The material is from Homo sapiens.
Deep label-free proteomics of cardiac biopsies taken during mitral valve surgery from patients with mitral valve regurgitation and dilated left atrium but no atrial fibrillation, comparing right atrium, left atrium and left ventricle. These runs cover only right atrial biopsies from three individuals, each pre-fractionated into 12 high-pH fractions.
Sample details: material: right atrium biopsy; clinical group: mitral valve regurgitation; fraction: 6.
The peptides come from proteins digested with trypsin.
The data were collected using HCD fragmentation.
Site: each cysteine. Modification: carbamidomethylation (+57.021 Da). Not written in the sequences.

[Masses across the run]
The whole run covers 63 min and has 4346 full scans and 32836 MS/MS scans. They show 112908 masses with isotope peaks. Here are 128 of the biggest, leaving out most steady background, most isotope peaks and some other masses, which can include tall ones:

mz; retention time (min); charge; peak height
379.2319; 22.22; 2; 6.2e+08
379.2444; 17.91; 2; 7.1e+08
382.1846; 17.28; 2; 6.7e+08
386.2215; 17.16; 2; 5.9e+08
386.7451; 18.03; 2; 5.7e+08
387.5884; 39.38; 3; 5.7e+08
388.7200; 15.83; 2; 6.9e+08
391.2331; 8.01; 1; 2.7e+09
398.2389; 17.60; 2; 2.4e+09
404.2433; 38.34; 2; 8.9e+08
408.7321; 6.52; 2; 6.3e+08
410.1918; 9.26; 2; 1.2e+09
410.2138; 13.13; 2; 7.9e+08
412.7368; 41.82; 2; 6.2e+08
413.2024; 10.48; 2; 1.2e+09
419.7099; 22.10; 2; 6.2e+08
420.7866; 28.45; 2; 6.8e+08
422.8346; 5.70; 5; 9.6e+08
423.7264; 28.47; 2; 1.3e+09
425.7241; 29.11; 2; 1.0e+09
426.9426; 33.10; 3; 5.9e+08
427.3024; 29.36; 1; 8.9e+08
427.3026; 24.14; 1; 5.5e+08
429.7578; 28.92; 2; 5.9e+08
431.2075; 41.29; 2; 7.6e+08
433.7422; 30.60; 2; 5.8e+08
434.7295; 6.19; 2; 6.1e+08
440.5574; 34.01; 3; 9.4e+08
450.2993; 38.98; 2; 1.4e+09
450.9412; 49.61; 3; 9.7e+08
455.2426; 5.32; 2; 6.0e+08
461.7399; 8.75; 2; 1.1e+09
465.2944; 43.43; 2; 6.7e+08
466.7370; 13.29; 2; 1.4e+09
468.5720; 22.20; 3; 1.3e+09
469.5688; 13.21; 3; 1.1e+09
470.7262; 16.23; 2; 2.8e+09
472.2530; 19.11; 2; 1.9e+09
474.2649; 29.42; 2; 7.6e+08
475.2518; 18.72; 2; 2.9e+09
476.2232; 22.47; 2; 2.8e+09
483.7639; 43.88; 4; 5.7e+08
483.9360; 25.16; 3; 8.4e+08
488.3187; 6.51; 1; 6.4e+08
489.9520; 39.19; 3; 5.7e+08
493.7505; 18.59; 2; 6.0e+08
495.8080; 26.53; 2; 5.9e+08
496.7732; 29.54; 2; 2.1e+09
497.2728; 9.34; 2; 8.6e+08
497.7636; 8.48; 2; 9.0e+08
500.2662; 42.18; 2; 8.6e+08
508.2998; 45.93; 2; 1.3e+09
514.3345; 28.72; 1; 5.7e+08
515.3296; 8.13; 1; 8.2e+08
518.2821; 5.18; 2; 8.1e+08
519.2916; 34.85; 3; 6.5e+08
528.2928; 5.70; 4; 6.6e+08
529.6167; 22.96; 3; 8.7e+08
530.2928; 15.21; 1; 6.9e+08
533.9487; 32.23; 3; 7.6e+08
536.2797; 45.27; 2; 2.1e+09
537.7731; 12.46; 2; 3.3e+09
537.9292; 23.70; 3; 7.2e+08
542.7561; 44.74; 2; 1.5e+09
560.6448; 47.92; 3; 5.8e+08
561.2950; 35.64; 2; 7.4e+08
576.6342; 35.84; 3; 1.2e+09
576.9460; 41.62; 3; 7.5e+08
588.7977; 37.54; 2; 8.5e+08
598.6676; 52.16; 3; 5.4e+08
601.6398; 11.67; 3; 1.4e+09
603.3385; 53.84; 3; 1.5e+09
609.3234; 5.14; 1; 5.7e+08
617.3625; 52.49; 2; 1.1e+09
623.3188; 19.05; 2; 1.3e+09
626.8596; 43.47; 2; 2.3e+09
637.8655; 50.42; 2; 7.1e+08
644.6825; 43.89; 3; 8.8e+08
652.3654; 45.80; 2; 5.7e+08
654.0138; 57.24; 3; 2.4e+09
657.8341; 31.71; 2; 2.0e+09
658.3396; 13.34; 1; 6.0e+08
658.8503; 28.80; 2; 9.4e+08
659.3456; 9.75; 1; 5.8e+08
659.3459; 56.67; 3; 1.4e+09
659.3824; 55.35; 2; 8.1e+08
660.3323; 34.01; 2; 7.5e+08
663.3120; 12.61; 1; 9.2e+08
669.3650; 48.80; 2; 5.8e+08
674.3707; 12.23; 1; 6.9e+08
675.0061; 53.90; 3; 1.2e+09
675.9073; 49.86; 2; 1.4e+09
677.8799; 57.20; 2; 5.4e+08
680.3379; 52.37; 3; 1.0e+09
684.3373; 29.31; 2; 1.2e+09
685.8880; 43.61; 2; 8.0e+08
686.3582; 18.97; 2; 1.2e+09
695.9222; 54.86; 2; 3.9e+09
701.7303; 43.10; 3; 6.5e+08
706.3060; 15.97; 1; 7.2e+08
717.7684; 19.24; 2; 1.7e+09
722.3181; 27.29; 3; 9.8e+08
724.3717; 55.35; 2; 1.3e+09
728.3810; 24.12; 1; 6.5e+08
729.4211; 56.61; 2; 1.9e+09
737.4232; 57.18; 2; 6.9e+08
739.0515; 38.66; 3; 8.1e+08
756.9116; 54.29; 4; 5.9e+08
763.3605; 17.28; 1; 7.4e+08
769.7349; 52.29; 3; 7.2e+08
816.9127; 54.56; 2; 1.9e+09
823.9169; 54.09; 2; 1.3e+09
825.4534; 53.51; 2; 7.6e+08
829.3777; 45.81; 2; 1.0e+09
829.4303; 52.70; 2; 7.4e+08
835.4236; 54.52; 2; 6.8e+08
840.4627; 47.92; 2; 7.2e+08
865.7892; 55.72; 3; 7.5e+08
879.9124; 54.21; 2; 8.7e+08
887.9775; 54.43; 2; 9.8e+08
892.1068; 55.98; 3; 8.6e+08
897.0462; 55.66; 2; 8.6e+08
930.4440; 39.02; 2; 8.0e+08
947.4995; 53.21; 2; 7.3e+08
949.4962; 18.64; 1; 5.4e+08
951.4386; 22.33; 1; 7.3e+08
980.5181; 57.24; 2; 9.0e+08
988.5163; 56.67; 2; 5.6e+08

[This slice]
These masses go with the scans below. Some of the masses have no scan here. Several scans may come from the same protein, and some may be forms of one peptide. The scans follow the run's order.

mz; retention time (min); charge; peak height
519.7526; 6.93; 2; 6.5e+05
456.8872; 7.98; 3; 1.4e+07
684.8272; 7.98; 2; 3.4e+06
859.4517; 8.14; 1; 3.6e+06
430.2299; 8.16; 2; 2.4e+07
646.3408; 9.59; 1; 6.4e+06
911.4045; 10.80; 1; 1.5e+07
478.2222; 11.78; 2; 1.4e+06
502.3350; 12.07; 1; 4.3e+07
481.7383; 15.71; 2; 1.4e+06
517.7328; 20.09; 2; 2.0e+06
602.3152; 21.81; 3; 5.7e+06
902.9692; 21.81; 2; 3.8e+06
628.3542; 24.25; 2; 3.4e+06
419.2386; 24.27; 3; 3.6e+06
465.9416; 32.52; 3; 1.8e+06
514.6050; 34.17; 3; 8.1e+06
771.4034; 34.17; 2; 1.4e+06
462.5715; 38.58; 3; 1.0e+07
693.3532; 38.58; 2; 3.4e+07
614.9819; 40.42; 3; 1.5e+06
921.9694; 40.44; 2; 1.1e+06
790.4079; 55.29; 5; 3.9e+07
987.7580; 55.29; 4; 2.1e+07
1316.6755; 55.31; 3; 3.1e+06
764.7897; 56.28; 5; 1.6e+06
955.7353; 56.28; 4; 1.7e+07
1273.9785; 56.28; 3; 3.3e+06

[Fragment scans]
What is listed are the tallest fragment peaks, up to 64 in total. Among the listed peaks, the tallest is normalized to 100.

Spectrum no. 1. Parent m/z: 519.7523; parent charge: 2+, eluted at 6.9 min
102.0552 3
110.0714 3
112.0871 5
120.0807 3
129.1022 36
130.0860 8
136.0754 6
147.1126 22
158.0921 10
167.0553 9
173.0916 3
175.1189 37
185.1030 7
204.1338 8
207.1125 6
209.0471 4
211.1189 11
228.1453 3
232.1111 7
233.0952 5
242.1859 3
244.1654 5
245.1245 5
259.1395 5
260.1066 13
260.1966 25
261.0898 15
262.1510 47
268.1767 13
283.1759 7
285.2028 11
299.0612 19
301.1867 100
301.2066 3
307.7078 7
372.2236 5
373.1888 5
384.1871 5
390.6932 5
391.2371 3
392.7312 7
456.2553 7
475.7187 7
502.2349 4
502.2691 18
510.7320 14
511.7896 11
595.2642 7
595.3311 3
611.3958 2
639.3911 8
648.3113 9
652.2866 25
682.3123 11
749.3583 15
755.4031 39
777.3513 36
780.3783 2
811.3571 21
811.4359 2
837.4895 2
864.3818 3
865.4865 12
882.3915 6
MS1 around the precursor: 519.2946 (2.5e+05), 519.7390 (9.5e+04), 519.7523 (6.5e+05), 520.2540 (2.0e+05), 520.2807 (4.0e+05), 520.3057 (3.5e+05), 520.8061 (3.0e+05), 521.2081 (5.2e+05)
Fragment ions:
- y1, 175.12
- y2, 262.15
- y6, 682.31
- y7, 811.36
- b2, 228.15
- b6, 648.31
- b7, 777.35
- b8, 864.38
- y1-NH3, 158.09
- y2-NH3, 245.12
- y8-NH3++, 475.72
- b2-NH3, 211.12
- a7, 749.36
- immonium E, 102.06
- immonium R-NH3, 112.09
- immonium F, 120.08
Peptide: AREGSFESR, highly likely

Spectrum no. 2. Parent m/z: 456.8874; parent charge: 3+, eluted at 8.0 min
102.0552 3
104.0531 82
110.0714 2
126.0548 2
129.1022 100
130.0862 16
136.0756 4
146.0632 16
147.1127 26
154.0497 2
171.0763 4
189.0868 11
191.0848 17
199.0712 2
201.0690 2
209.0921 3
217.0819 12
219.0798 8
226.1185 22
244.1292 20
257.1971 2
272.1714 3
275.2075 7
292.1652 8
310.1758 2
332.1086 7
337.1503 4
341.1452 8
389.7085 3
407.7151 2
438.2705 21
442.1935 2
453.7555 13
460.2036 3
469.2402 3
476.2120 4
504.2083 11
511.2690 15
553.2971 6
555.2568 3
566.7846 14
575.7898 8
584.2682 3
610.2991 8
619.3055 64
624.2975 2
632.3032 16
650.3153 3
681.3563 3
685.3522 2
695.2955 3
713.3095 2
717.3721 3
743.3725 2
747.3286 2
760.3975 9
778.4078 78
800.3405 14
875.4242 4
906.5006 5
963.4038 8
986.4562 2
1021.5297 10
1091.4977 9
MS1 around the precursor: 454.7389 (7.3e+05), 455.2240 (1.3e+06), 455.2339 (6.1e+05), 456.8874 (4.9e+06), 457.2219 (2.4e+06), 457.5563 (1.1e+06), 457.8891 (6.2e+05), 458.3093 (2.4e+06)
Fragment ions:
- y1, 147.11
- y2, 275.21
- y3, 438.27
- y4, 553.30
- y5, 681.36
- y6, 778.41
- y6++, 389.71
- y7, 906.50
- y7++, 453.76
- y8, 1021.53
- y8++, 511.27
- y9++, 575.79
- y10++, 619.31
- b2, 219.08
- y1-H2O, 129.10
- y1-NH3, 130.09
- y2-H2O, 257.20
- y6-H2O, 760.40
- y9-H2O++, 566.78
- y10-H2O++, 610.30
- b2-H2O, 201.07
- a2, 191.08
- int SE-CO, 189.09
- int SE-H2O, 199.07
- int SE, 217.08
- int PQ, 226.12
- int DK, 244.13
- int YK, 292.17
- int SED, 332.11
- int PQD, 341.15
- int SEDK, 460.20
- int DKPQ, 469.24
- int PQDY, 504.21
- int PQDYK, 632.30
- immonium E, 102.06
- immonium M, 104.05
- immonium Y, 136.08
Peptide: MSEDKPQDYKK, almost certain

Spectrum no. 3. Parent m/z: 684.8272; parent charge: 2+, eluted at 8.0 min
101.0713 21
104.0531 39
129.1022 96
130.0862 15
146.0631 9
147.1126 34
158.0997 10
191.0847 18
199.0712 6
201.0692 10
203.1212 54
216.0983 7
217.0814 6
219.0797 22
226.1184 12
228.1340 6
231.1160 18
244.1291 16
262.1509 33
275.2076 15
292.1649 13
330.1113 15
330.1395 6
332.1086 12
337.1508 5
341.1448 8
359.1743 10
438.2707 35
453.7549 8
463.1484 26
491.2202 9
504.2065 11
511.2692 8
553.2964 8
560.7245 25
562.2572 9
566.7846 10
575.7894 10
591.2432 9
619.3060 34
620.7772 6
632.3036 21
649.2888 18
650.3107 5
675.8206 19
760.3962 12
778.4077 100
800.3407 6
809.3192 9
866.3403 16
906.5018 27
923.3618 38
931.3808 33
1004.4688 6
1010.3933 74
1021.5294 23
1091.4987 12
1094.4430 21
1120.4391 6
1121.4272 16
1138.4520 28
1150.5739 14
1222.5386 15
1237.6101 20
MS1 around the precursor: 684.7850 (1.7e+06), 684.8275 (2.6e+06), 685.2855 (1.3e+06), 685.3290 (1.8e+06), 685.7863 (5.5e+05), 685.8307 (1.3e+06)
The same neutral mass as scan 2, in a different charge state and at about the same time. The peaks in common include scan 2's y4, y6, y7, y7++, y8, y8++, y9++ and y10++.
Fragment ions:
- y1, 147.11
- y2, 275.21
- y3, 438.27
- y4, 553.30
- y6, 778.41
- y7, 906.50
- y7++, 453.75
- y8, 1021.53
- y8++, 511.27
- y9, 1150.57
- y9++, 575.79
- y10, 1237.61
- y10++, 619.31
- b2, 219.08
- b4, 463.15
- b5, 591.24
- b8, 931.38
- b9, 1094.44
- b10, 1222.54
- y1-H2O, 129.10
- y1-NH3, 130.09
- y6-H2O, 760.40
- y9-H2O++, 566.78
- b2-H2O, 201.07
- b3-H2O, 330.11
- a2, 191.08
- prec-H2O++, 675.82
- int SE-H2O, 199.07
- int SE, 217.08
- int PQ, 226.12
- int DK, 244.13
- int YK, 292.16
- int SED, 332.11
- int PQD, 341.14
- int PQDY, 504.21
- int PQDYK, 632.30
- immonium Q, 101.07
- immonium M, 104.05
Peptide: MSEDKPQDYKK, almost certain

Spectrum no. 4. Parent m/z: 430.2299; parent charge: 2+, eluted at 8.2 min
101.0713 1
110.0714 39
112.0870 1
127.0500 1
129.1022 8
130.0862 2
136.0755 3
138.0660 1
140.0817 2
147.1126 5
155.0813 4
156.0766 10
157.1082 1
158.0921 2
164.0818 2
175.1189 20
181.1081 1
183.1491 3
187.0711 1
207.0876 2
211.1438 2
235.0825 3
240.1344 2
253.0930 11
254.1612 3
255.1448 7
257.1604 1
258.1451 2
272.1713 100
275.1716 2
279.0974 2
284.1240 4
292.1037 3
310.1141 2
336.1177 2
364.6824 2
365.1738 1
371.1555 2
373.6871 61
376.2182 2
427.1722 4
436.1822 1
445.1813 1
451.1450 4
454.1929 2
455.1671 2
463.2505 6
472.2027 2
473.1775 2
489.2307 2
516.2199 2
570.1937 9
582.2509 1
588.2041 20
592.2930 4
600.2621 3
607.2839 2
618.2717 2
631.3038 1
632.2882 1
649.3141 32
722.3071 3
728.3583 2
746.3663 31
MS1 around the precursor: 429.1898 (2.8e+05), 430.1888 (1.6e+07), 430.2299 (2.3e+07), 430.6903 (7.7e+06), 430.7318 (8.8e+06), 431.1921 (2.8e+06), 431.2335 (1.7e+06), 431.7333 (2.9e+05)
Fragment ions:
- y1, 147.11
- y2, 275.17
- y3, 376.22
- y4, 463.25
- y5, 592.29
- y6, 649.31
- y7, 746.37
- y7++, 373.69
- b2, 211.14
- y1-H2O, 129.10
- y1-NH3, 130.09
- y2-H2O, 257.16
- y2-NH3, 258.15
- y6-H2O, 631.30
- y6-NH3, 632.29
- y7-H2O, 728.36
- y7-H2O++, 364.68
- y7-NH3++, 365.17
- a2, 183.15
- int PGE, 284.12
- int PGES, 371.16
- int PGEST, 472.20
- int PGESTQ, 600.26
- immonium Q, 101.07
Peptide: IPGESTQK, almost certain

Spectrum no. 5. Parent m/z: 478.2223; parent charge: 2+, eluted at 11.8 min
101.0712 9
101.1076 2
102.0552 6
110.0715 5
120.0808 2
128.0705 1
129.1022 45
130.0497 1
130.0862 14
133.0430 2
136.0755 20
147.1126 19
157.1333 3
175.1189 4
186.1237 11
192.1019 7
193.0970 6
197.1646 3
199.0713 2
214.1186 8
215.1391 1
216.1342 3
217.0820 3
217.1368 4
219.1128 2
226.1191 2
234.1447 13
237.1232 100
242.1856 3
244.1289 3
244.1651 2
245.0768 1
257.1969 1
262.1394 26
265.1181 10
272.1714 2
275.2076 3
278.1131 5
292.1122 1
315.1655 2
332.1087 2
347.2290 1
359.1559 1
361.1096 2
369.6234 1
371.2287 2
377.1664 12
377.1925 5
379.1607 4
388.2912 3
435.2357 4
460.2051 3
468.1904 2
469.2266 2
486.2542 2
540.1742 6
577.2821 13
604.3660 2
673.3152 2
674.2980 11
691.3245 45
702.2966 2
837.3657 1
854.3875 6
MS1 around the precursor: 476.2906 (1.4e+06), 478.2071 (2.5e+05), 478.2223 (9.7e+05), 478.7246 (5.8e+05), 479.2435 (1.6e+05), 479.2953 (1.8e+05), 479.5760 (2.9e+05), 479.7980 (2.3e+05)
Fragment ions:
- y1, 147.11
- y2, 262.14
- y3, 377.17
- y5, 577.28
- y6, 691.32
- y7, 854.39
- b2, 265.12
- b3, 379.16
- y1-H2O, 129.10
- y1-NH3, 130.09
- y2-H2O, 244.13
- y3-H2O, 359.16
- y4-H2O, 460.21
- y6-H2O, 673.32
- y6-NH3, 674.30
- y7-NH3, 837.37
- a2, 237.12
- int NV-CO, 186.12
- int TD-H2O, 199.07
- int NV, 214.12
- int TD, 217.08
- int YN, 278.11
- int NVT, 315.17
- int TDD, 332.11
- immonium K, 101.11
- immonium Y, 136.08
Peptide: TYNVTDDK, almost certain

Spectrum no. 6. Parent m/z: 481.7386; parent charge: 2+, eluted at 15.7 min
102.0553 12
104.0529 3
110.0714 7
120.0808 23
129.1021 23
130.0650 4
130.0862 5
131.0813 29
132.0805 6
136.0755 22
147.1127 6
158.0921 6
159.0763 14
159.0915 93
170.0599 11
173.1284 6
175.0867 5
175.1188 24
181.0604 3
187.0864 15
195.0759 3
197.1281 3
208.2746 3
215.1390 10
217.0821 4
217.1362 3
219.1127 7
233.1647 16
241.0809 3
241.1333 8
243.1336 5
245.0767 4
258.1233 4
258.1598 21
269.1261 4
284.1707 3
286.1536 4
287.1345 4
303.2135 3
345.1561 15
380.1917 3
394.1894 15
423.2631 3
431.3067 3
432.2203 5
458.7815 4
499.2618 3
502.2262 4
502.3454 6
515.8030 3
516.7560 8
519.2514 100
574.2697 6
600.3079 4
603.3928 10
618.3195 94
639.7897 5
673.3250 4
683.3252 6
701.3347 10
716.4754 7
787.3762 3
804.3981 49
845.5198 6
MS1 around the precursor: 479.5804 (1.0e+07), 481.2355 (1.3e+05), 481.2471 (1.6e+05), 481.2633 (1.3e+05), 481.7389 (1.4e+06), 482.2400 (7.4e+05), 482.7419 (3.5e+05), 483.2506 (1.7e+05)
Fragment ions:
- y1, 175.12
- y3, 432.22
- y4, 519.25
- y5, 618.32
- y6, 804.40
- b2, 159.08
- b3, 345.16
- y1-NH3, 158.09
- y2-H2O, 286.15
- y2-NH3, 287.13
- y4-NH3, 502.23
- y5-H2O, 600.31
- y6-NH3, 787.38
- y6-NH3++, 394.19
- a2, 131.08
- int AW, 258.12
- immonium E, 102.06
- immonium W, 159.09
Peptide: SAWVSQER, almost certain

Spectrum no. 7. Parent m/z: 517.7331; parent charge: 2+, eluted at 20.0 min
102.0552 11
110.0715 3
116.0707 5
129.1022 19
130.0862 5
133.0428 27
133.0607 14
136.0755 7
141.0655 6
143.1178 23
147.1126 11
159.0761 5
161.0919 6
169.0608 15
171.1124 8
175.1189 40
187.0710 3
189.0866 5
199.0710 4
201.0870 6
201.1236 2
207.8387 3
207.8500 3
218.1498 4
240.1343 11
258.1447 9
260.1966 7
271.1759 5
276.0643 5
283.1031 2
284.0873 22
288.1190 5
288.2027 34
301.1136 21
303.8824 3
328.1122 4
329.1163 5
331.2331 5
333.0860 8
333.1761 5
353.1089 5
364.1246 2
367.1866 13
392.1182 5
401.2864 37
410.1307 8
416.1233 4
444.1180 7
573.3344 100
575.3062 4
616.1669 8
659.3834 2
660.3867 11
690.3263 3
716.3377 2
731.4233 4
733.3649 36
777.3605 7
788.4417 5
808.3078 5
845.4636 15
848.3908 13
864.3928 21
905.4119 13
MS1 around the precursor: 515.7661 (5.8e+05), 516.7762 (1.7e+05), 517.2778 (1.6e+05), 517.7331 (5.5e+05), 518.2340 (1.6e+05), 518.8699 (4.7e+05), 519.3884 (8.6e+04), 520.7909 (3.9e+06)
Fragment ions:
- y1, 175.12
- y2, 288.20
- y3, 401.29
- y5, 573.33
- y6, 733.36
- y6++, 367.19
- y7, 848.39
- y8, 905.41
- b2, 187.07
- y2-NH3, 271.18
- y6-NH3, 716.34
- b2-H2O, 169.06
- b3-H2O, 284.09
- b4-H2O, 444.12
- b6-H2O, 616.17
- a1, 102.06
- a2, 159.08
- int DC, 276.06
- int GDC, 333.09
- immonium C(cam), 133.04
Peptide: EGDCGDILR, almost certain

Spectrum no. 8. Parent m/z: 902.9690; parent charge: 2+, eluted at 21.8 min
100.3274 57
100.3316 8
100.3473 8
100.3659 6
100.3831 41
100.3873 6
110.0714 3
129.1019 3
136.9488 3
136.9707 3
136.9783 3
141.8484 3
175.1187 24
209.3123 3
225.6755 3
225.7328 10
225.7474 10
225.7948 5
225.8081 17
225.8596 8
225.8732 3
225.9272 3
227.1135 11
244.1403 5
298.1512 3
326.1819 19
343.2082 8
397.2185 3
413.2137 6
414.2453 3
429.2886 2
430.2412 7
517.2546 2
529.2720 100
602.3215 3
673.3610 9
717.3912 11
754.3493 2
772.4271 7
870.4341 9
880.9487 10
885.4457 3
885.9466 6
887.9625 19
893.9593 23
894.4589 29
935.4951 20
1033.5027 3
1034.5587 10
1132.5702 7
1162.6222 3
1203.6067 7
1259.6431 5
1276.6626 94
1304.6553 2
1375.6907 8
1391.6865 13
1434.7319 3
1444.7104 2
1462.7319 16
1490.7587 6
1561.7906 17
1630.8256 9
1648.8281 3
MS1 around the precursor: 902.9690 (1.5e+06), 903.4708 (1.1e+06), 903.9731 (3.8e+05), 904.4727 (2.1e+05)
Fragment ions:
- y1, 175.12
- y3, 343.21
- y4, 430.24
- y6, 602.32
- y7, 673.36
- y8, 772.43
- y9, 935.50
- y10, 1034.56
- y11, 1162.62
- y12, 1276.66
- y13, 1391.69
- y14, 1490.76
- y15, 1561.79
- b2, 244.14
- b4, 414.25
- b5, 529.27
- b8, 870.43
- b9, 1033.50
- b9++, 517.25
- b10, 1132.57
- b11, 1203.61
- b12, 1304.66
- b13, 1375.69
- b14, 1462.73
- b16, 1630.83
- y3-NH3, 326.18
- y4-NH3, 413.21
- y12-NH3, 1259.64
- b2-NH3, 227.11
- b3-NH3, 298.15
- b4-NH3, 397.22
- b7-NH3, 754.35
- b14-H2O, 1444.71
- a14, 1434.73
- prec-H2O++, 893.96
- prec-NH3++, 894.46
Peptide: SRAVDNQVYVATASPAR, almost certain

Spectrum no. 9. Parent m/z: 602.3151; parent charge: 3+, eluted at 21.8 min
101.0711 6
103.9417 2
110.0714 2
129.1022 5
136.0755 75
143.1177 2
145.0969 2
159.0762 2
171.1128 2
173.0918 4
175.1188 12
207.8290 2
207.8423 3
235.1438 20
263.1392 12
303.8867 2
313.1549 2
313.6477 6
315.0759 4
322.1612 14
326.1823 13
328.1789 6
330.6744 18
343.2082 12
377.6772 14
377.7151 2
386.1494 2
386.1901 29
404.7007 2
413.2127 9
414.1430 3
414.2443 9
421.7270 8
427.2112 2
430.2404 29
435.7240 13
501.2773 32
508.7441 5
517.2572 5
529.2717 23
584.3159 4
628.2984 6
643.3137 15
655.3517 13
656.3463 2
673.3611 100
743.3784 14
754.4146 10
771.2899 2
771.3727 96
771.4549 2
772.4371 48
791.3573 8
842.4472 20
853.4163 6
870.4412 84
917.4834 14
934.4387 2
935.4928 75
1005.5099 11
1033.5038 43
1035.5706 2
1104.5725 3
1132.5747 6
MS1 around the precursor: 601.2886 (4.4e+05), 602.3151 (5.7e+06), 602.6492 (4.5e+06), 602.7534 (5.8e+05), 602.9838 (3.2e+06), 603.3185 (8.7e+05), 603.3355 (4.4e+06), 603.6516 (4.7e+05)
Same neutral mass as scan 8, at another charge and at about the same time. Shared peaks include that scan's b9++, b10, y1, y3, y4, y7, y8 and y9.
Fragment ions:
- y1, 175.12
- y3, 343.21
- y4, 430.24
- y5, 501.28
- y7, 673.36
- y8, 772.44
- y9, 935.49
- b4, 414.24
- b5, 529.27
- b6, 643.31
- b6++, 322.16
- b7, 771.37
- b7++, 386.19
- b8, 870.44
- b8++, 435.72
- b9, 1033.50
- b9++, 517.26
- b10, 1132.57
- y3-NH3, 326.18
- y4-NH3, 413.21
- y6-H2O, 584.32
- y7-H2O, 655.35
- y7-H2O++, 328.18
- y8-H2O, 754.41
- y8-H2O++, 377.72
- y9-H2O, 917.48
- b6-H2O++, 313.15
- b6-NH3++, 313.65
- b7-NH3++, 377.68
- b8-NH3, 853.42
- b8-NH3++, 427.21
- b9-NH3++, 508.74
- a7, 743.38
- a8, 842.45
- a9, 1005.51
- a10, 1104.57
- int AV-CO, 143.12
- int AT-CO, 145.10
- int AS, 159.08
- int AV, 171.11
- int AT, 173.09
- int VY-CO, 235.14
- int VY, 263.14
- immonium Q, 101.07
- immonium Y, 136.08
Peptide: SRAVDNQVYVATASPAR, almost certain

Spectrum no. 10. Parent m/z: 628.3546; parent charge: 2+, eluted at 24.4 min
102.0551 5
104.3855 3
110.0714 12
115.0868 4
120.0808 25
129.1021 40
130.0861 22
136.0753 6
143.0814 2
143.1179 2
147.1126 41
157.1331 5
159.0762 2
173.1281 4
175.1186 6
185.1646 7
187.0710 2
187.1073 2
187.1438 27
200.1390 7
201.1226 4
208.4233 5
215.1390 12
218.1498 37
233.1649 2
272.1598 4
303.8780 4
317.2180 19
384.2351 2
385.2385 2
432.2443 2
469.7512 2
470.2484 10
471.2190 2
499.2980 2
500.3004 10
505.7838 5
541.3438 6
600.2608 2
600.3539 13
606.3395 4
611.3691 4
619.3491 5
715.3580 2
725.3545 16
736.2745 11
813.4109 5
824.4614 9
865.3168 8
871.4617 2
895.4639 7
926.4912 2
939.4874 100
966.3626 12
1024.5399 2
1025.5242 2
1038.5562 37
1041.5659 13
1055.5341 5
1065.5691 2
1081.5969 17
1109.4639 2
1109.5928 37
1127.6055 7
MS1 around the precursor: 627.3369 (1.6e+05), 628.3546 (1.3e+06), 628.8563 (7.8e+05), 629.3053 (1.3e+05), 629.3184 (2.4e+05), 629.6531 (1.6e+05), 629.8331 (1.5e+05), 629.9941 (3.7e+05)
Fragment ions:
- y1, 147.11
- y2, 218.15
- y3, 317.22
- y4, 432.24
- y7, 715.36
- y8, 871.46
- y10, 1041.57
- b2, 215.14
- b3, 272.16
- b5, 541.34
- b8, 824.46
- b9, 939.49
- b9++, 470.25
- b10, 1038.56
- b11, 1109.59
- y1-H2O, 129.10
- y1-NH3, 130.09
- y2-H2O, 200.14
- y2-NH3, 201.12
- y10-NH3, 1024.54
- a2, 187.14
- a11, 1081.60
- prec-H2O++, 619.35
- int GIRG, 384.24
- immonium E, 102.06
Peptide: TLGIRGPEDVAK, almost certain

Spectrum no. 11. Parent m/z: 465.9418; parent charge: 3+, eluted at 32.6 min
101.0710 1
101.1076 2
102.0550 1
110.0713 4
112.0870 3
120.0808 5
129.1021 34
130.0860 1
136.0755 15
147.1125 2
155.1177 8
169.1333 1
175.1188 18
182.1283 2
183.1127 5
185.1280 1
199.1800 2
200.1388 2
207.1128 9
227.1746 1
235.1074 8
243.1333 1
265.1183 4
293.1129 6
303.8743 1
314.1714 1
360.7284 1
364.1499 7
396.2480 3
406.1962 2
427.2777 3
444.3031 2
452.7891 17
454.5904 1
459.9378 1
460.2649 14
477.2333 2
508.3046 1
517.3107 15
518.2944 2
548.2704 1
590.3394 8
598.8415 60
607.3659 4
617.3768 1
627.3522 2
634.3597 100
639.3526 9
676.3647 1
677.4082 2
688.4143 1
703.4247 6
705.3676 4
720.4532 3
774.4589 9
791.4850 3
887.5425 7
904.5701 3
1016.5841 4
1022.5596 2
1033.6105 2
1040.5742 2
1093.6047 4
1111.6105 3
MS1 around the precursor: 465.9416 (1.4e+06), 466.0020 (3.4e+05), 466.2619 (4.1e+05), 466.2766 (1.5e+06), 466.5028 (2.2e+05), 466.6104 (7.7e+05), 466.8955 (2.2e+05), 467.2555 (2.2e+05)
Fragment ions:
- y1, 175.12
- y3, 444.30
- y4, 607.37
- y5, 720.45
- y5++, 360.73
- y6, 791.49
- y6++, 396.25
- y7, 904.57
- y7++, 452.79
- y8, 1033.61
- y8++, 517.31
- y9++, 598.84
- y10++, 634.36
- b2, 200.14
- b6, 676.36
- y3-NH3, 427.28
- y4-NH3, 590.34
- y5-NH3, 703.42
- y6-NH3, 774.46
- y7-NH3, 887.54
- y8-NH3, 1016.58
- y8-H2O++, 508.30
- b2-H2O, 182.13
- b2-NH3, 183.11
- a1, 101.11
- prec-H2O+++, 459.94
- prec-NH3+++, 460.26
- int LA, 185.13
- int AY-CO, 207.11
- int AY, 235.11
- int EL, 243.13
- int YE-CO, 265.12
- int YE, 293.11
- int ELA, 314.17
- int AYE, 364.15
- int YEL, 406.20
- int AYEL, 477.23
- immonium E, 102.06
- immonium R-NH3, 112.09
- immonium Y, 136.08
Peptide: KAYELALYLRR, almost certain

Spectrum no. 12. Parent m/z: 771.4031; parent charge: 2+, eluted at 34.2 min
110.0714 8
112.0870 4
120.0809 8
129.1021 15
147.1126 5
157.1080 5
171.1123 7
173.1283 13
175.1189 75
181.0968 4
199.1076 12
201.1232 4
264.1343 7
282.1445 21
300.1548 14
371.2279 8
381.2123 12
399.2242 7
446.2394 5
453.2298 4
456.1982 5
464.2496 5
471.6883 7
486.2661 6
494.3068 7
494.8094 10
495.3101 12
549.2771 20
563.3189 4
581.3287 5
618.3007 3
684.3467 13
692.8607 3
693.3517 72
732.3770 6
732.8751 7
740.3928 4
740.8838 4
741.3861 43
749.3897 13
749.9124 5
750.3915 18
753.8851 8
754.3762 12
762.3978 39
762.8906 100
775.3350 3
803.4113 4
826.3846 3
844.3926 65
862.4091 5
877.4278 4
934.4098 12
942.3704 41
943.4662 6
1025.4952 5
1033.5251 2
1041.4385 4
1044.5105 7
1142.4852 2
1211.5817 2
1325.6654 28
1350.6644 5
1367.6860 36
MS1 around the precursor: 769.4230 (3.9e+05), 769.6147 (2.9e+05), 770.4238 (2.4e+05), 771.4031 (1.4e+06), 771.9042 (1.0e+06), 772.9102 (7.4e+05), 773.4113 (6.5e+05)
Fragment ions:
- y1, 175.12
- y11++, 693.35
- b4, 486.27
- b10, 1211.58
- b11, 1367.69
- b11++, 684.35
- y1-H2O, 157.11
- b11-NH3, 1350.66
- prec-H2O++, 762.40
- prec-NH3++, 762.89
- immonium R-NH3, 112.09
- immonium F, 120.08
Peptide: RISEQFTAMFRR, highly likely

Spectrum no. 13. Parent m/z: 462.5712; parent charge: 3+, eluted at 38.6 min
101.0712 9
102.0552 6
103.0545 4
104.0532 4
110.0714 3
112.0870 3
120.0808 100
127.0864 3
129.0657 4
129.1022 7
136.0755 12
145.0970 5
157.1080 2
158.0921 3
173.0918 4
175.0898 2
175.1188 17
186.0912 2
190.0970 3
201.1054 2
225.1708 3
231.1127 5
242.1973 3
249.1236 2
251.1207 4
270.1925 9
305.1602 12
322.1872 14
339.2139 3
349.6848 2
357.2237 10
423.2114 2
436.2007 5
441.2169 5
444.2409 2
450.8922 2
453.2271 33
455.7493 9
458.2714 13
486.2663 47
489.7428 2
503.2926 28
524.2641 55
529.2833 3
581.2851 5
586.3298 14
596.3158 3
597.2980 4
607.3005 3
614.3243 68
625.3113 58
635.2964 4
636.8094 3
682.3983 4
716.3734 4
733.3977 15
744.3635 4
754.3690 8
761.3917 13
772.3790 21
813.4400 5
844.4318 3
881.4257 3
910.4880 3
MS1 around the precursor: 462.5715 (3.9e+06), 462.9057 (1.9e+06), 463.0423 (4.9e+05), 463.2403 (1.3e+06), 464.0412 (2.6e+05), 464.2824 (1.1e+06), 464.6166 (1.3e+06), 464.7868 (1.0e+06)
Fragment ions:
- y1, 175.12
- y2, 322.19
- y3, 453.23
- y4, 524.26
- y5, 625.31
- y6, 772.38
- b2, 270.19
- b3, 357.22
- b4, 486.27
- b5, 614.32
- b6, 761.39
- y1-H2O, 157.11
- y1-NH3, 158.09
- y2-NH3, 305.16
- y3-NH3, 436.20
- y5-H2O, 607.30
- y6-H2O, 754.37
- b2-NH3++, 127.09
- b3-H2O, 339.21
- b5-H2O, 596.32
- b5-NH3, 597.30
- b6-NH3, 744.36
- b7-H2O, 844.43
- b7-NH3++, 423.21
- a2, 242.20
- a4, 458.27
- a5, 586.33
- a6, 733.40
- int TA-CO, 145.10
- int TA, 173.09
- int FT-H2O, 231.11
- int FT, 249.12
- immonium Q, 101.07
- immonium E, 102.06
- immonium M, 104.05
- immonium R-NH3, 112.09
- immonium F, 120.08
Peptide: RISEQFTAMFR, almost certain

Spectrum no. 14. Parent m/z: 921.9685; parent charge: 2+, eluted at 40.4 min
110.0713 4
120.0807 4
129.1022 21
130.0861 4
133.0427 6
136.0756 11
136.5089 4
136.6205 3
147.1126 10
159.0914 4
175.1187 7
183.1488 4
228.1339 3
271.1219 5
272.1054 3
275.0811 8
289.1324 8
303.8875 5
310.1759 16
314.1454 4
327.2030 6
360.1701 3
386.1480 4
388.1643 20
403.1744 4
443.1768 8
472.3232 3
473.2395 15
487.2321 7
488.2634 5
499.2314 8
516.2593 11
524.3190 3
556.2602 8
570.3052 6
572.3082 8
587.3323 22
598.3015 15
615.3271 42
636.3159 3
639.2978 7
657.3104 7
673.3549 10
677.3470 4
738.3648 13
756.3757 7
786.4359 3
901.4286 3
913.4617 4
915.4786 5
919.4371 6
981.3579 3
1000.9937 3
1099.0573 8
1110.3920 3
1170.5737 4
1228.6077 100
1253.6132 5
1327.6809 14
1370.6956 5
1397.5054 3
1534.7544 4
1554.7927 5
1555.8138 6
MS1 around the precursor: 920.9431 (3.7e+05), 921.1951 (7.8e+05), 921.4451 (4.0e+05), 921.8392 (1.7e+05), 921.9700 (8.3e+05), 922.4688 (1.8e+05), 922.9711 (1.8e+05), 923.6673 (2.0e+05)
Fragment ions:
- y1, 147.11
- y2, 310.18
- y3, 473.24
- y4, 572.31
- y5, 673.35
- y6, 786.44
- y7, 915.48
- y10, 1228.61
- y11, 1327.68
- y13, 1554.79
- b2, 289.13
- b3, 403.17
- b4, 516.26
- b5, 615.33
- b10, 1170.57
- b11++, 636.32
- b12, 1370.70
- y1-H2O, 129.10
- y1-NH3, 130.09
- b2-H2O, 271.12
- b2-NH3, 272.11
- b3-NH3, 386.15
- b4-NH3, 499.23
- b5-NH3, 598.30
- b11-H2O, 1253.61
- a4, 488.26
- a5, 587.33
- prec-NH3++, 913.46
- int NL, 228.13
- int CN, 275.08
- int NLV, 327.20
- int CNL, 388.16
- int PTDE, 443.18
- int CNLV, 487.23
- int PTDEI, 556.26
- int PTDEIT, 657.31
- immonium C(cam), 133.04
- immonium Y, 136.08
Peptide: KCNLVPTDEITVYYK, almost certain

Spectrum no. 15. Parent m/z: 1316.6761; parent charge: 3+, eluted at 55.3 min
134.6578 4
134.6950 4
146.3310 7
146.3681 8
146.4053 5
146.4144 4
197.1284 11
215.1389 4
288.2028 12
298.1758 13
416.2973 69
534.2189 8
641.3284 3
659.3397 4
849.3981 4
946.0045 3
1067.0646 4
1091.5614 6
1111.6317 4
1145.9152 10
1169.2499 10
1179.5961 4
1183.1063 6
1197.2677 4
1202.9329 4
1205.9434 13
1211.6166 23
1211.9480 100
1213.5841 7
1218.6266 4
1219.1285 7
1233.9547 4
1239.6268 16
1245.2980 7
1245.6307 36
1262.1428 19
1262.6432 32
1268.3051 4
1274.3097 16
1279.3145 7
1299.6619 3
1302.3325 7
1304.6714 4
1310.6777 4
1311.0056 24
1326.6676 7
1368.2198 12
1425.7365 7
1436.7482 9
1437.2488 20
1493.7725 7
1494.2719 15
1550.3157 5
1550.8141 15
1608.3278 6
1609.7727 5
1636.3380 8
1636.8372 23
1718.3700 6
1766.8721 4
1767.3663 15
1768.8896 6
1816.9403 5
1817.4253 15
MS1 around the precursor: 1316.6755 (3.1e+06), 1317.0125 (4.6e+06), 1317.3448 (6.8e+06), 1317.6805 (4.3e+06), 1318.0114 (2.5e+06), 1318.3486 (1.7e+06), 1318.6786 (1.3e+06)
Fragment ions:
- y3, 416.30
- y19++, 1067.06
- y21++, 1183.11
- y22++, 1218.63
- y23++, 1262.14
- y25++, 1368.22
- y26++, 1436.75
- y27++, 1493.77
- y28++, 1550.32
- y30++, 1636.34
- y33+++, 1211.62
- y34+++, 1245.30
- b2, 215.14
- b8, 849.40
- b11, 1213.58
- b12, 1326.67
- b13, 1425.74
- b33++, 1766.87
- b2-H2O, 197.13
- b3-H2O, 298.18
- b6-H2O, 659.34
- prec-H2O+++, 1310.68
- prec-NH3+++, 1311.01
- int PTYGD, 534.22
- y22++ isotope, 1219.13
- y23++ isotope, 1262.64
- y26++ isotope, 1437.25
- y27++ isotope, 1494.27
- y28++ isotope, 1550.81
- y30++ isotope, 1636.84
- b33++ isotope, 1767.37
Peptide: LTTPTYGDLNHLVSATMSGVTTCLRFPGQLNADLRK, highly likely

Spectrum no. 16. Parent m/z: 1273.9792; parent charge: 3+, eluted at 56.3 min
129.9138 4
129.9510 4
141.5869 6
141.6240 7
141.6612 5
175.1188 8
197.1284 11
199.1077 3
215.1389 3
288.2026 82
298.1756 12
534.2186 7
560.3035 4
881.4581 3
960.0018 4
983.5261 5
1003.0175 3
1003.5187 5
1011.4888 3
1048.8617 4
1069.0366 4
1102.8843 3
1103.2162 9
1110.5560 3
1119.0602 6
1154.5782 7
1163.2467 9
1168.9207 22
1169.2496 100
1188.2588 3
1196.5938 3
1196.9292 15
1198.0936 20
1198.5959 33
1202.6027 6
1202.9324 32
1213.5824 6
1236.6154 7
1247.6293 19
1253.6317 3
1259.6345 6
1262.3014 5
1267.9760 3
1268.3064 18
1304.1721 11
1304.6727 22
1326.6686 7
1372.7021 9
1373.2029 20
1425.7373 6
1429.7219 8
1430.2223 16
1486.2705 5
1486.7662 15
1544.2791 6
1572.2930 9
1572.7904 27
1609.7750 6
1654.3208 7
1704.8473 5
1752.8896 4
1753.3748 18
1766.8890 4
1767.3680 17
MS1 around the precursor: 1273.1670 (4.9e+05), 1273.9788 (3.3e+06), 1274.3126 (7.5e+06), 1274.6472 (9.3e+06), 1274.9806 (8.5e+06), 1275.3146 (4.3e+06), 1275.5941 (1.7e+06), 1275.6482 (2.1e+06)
Relative to scan 15, this peptide measures about 128.09 Da lighter. Recurring here: that scan's b2, b11, b12 and b13. Shifted by that mass, divided by the ion's charge: that scan's y3 to 288.20 (y2 here), y19++ to 1003.02 (y18++ here), y21++ to 1119.06 (y20++ here), y22++ to 1154.58 (y21++ here), y23++ to 1198.09 (y22++ here).
Fragment ions:
- y1, 175.12
- y2, 288.20
- y9, 983.53
- y15++, 881.46
- y18++, 1003.02
- y20++, 1119.06
- y21++, 1154.58
- y22++, 1198.09
- y23++, 1247.63
- y24++, 1304.17
- y25++, 1372.70
- y26++, 1429.72
- y27++, 1486.27
- y29++, 1572.29
- y32+++, 1168.92
- y33+++, 1202.60
- b2, 215.14
- b11, 1213.58
- b12, 1326.67
- b13, 1425.74
- y20-NH3++, 1110.56
- b2-H2O, 197.13
- b3-H2O, 298.18
- prec-H2O+++, 1267.98
- prec-NH3+++, 1268.31
- int PTYGD, 534.22
- y18++ isotope, 1003.52
- y22++ isotope, 1198.60
- y24++ isotope, 1304.67
- y25++ isotope, 1373.20
- y26++ isotope, 1430.22
- y27++ isotope, 1486.77
- y29++ isotope, 1572.79
Peptide: LTTPTYGDLNHLVSATMSGVTTCLRFPGQLNADLR, highly likely

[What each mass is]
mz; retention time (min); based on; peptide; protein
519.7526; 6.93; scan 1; AREGSFESR; PLCG1
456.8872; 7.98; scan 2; MSEDKPQDYKK; CTNNB1
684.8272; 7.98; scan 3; MSEDKPQDYKK; CTNNB1
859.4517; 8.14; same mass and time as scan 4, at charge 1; IPGESTQK; NIT2
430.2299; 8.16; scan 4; IPGESTQK; NIT2
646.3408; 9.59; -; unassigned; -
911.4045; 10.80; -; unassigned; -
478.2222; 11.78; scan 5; TYNVTDDK; PDE3A
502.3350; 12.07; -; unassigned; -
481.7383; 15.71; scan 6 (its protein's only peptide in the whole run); SAWVSQER; JMY (rests on one peptide)
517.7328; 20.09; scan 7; EGDCGDILR; SAT2
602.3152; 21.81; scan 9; SRAVDNQVYVATASPAR; NIT2
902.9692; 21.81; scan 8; SRAVDNQVYVATASPAR; NIT2
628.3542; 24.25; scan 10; TLGIRGPEDVAK; IARS1
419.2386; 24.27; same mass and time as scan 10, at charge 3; TLGIRGPEDVAK; IARS1
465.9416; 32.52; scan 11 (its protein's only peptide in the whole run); KAYELALYLRR; PFN2 (rests on one peptide)
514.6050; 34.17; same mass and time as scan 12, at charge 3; RISEQFTAMFRR; TUBB (or a close relative)
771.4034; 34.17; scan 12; RISEQFTAMFRR; TUBB (or a close relative)
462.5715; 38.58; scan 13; RISEQFTAMFR; TUBB (or a close relative)
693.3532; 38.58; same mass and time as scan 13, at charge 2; RISEQFTAMFR; TUBB (or a close relative)
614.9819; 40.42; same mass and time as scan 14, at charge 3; KCNLVPTDEITVYYK; IARS1
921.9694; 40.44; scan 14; KCNLVPTDEITVYYK; IARS1
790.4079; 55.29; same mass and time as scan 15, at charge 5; LTTPTYGDLNHLVSATMSGVTTCLRFPGQLNADLRK; TUBB (or a close relative)
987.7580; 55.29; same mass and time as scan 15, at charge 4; LTTPTYGDLNHLVSATMSGVTTCLRFPGQLNADLRK; TUBB (or a close relative)
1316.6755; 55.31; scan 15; LTTPTYGDLNHLVSATMSGVTTCLRFPGQLNADLRK; TUBB (or a close relative)
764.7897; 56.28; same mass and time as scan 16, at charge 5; LTTPTYGDLNHLVSATMSGVTTCLRFPGQLNADLR; TUBB (or a close relative)
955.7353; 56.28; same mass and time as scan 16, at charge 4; LTTPTYGDLNHLVSATMSGVTTCLRFPGQLNADLR; TUBB (or a close relative)
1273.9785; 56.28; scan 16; LTTPTYGDLNHLVSATMSGVTTCLRFPGQLNADLR; TUBB (or a close relative)

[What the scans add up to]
- Scans 4, 8 and 9: 2 peptides of Omega-amidase NIT2 (NIT2, Q9NQR4). These scans cover residues 61-68 and 194-210 of its 276 residues.
- Scans 10 and 14: 2 peptides of Isoleucine--tRNA ligase, cytoplasmic (IARS1, P41252). These scans cover residues 99-110 and 1000-1014 of its 1262 residues.
- Scans 12, 13, 15 and 16: 4 peptides of Tubulin beta chain (TUBB, P07437). These scans cover residues 217-252 and 380-391 of its 444 residues. Each could also come from a close relative.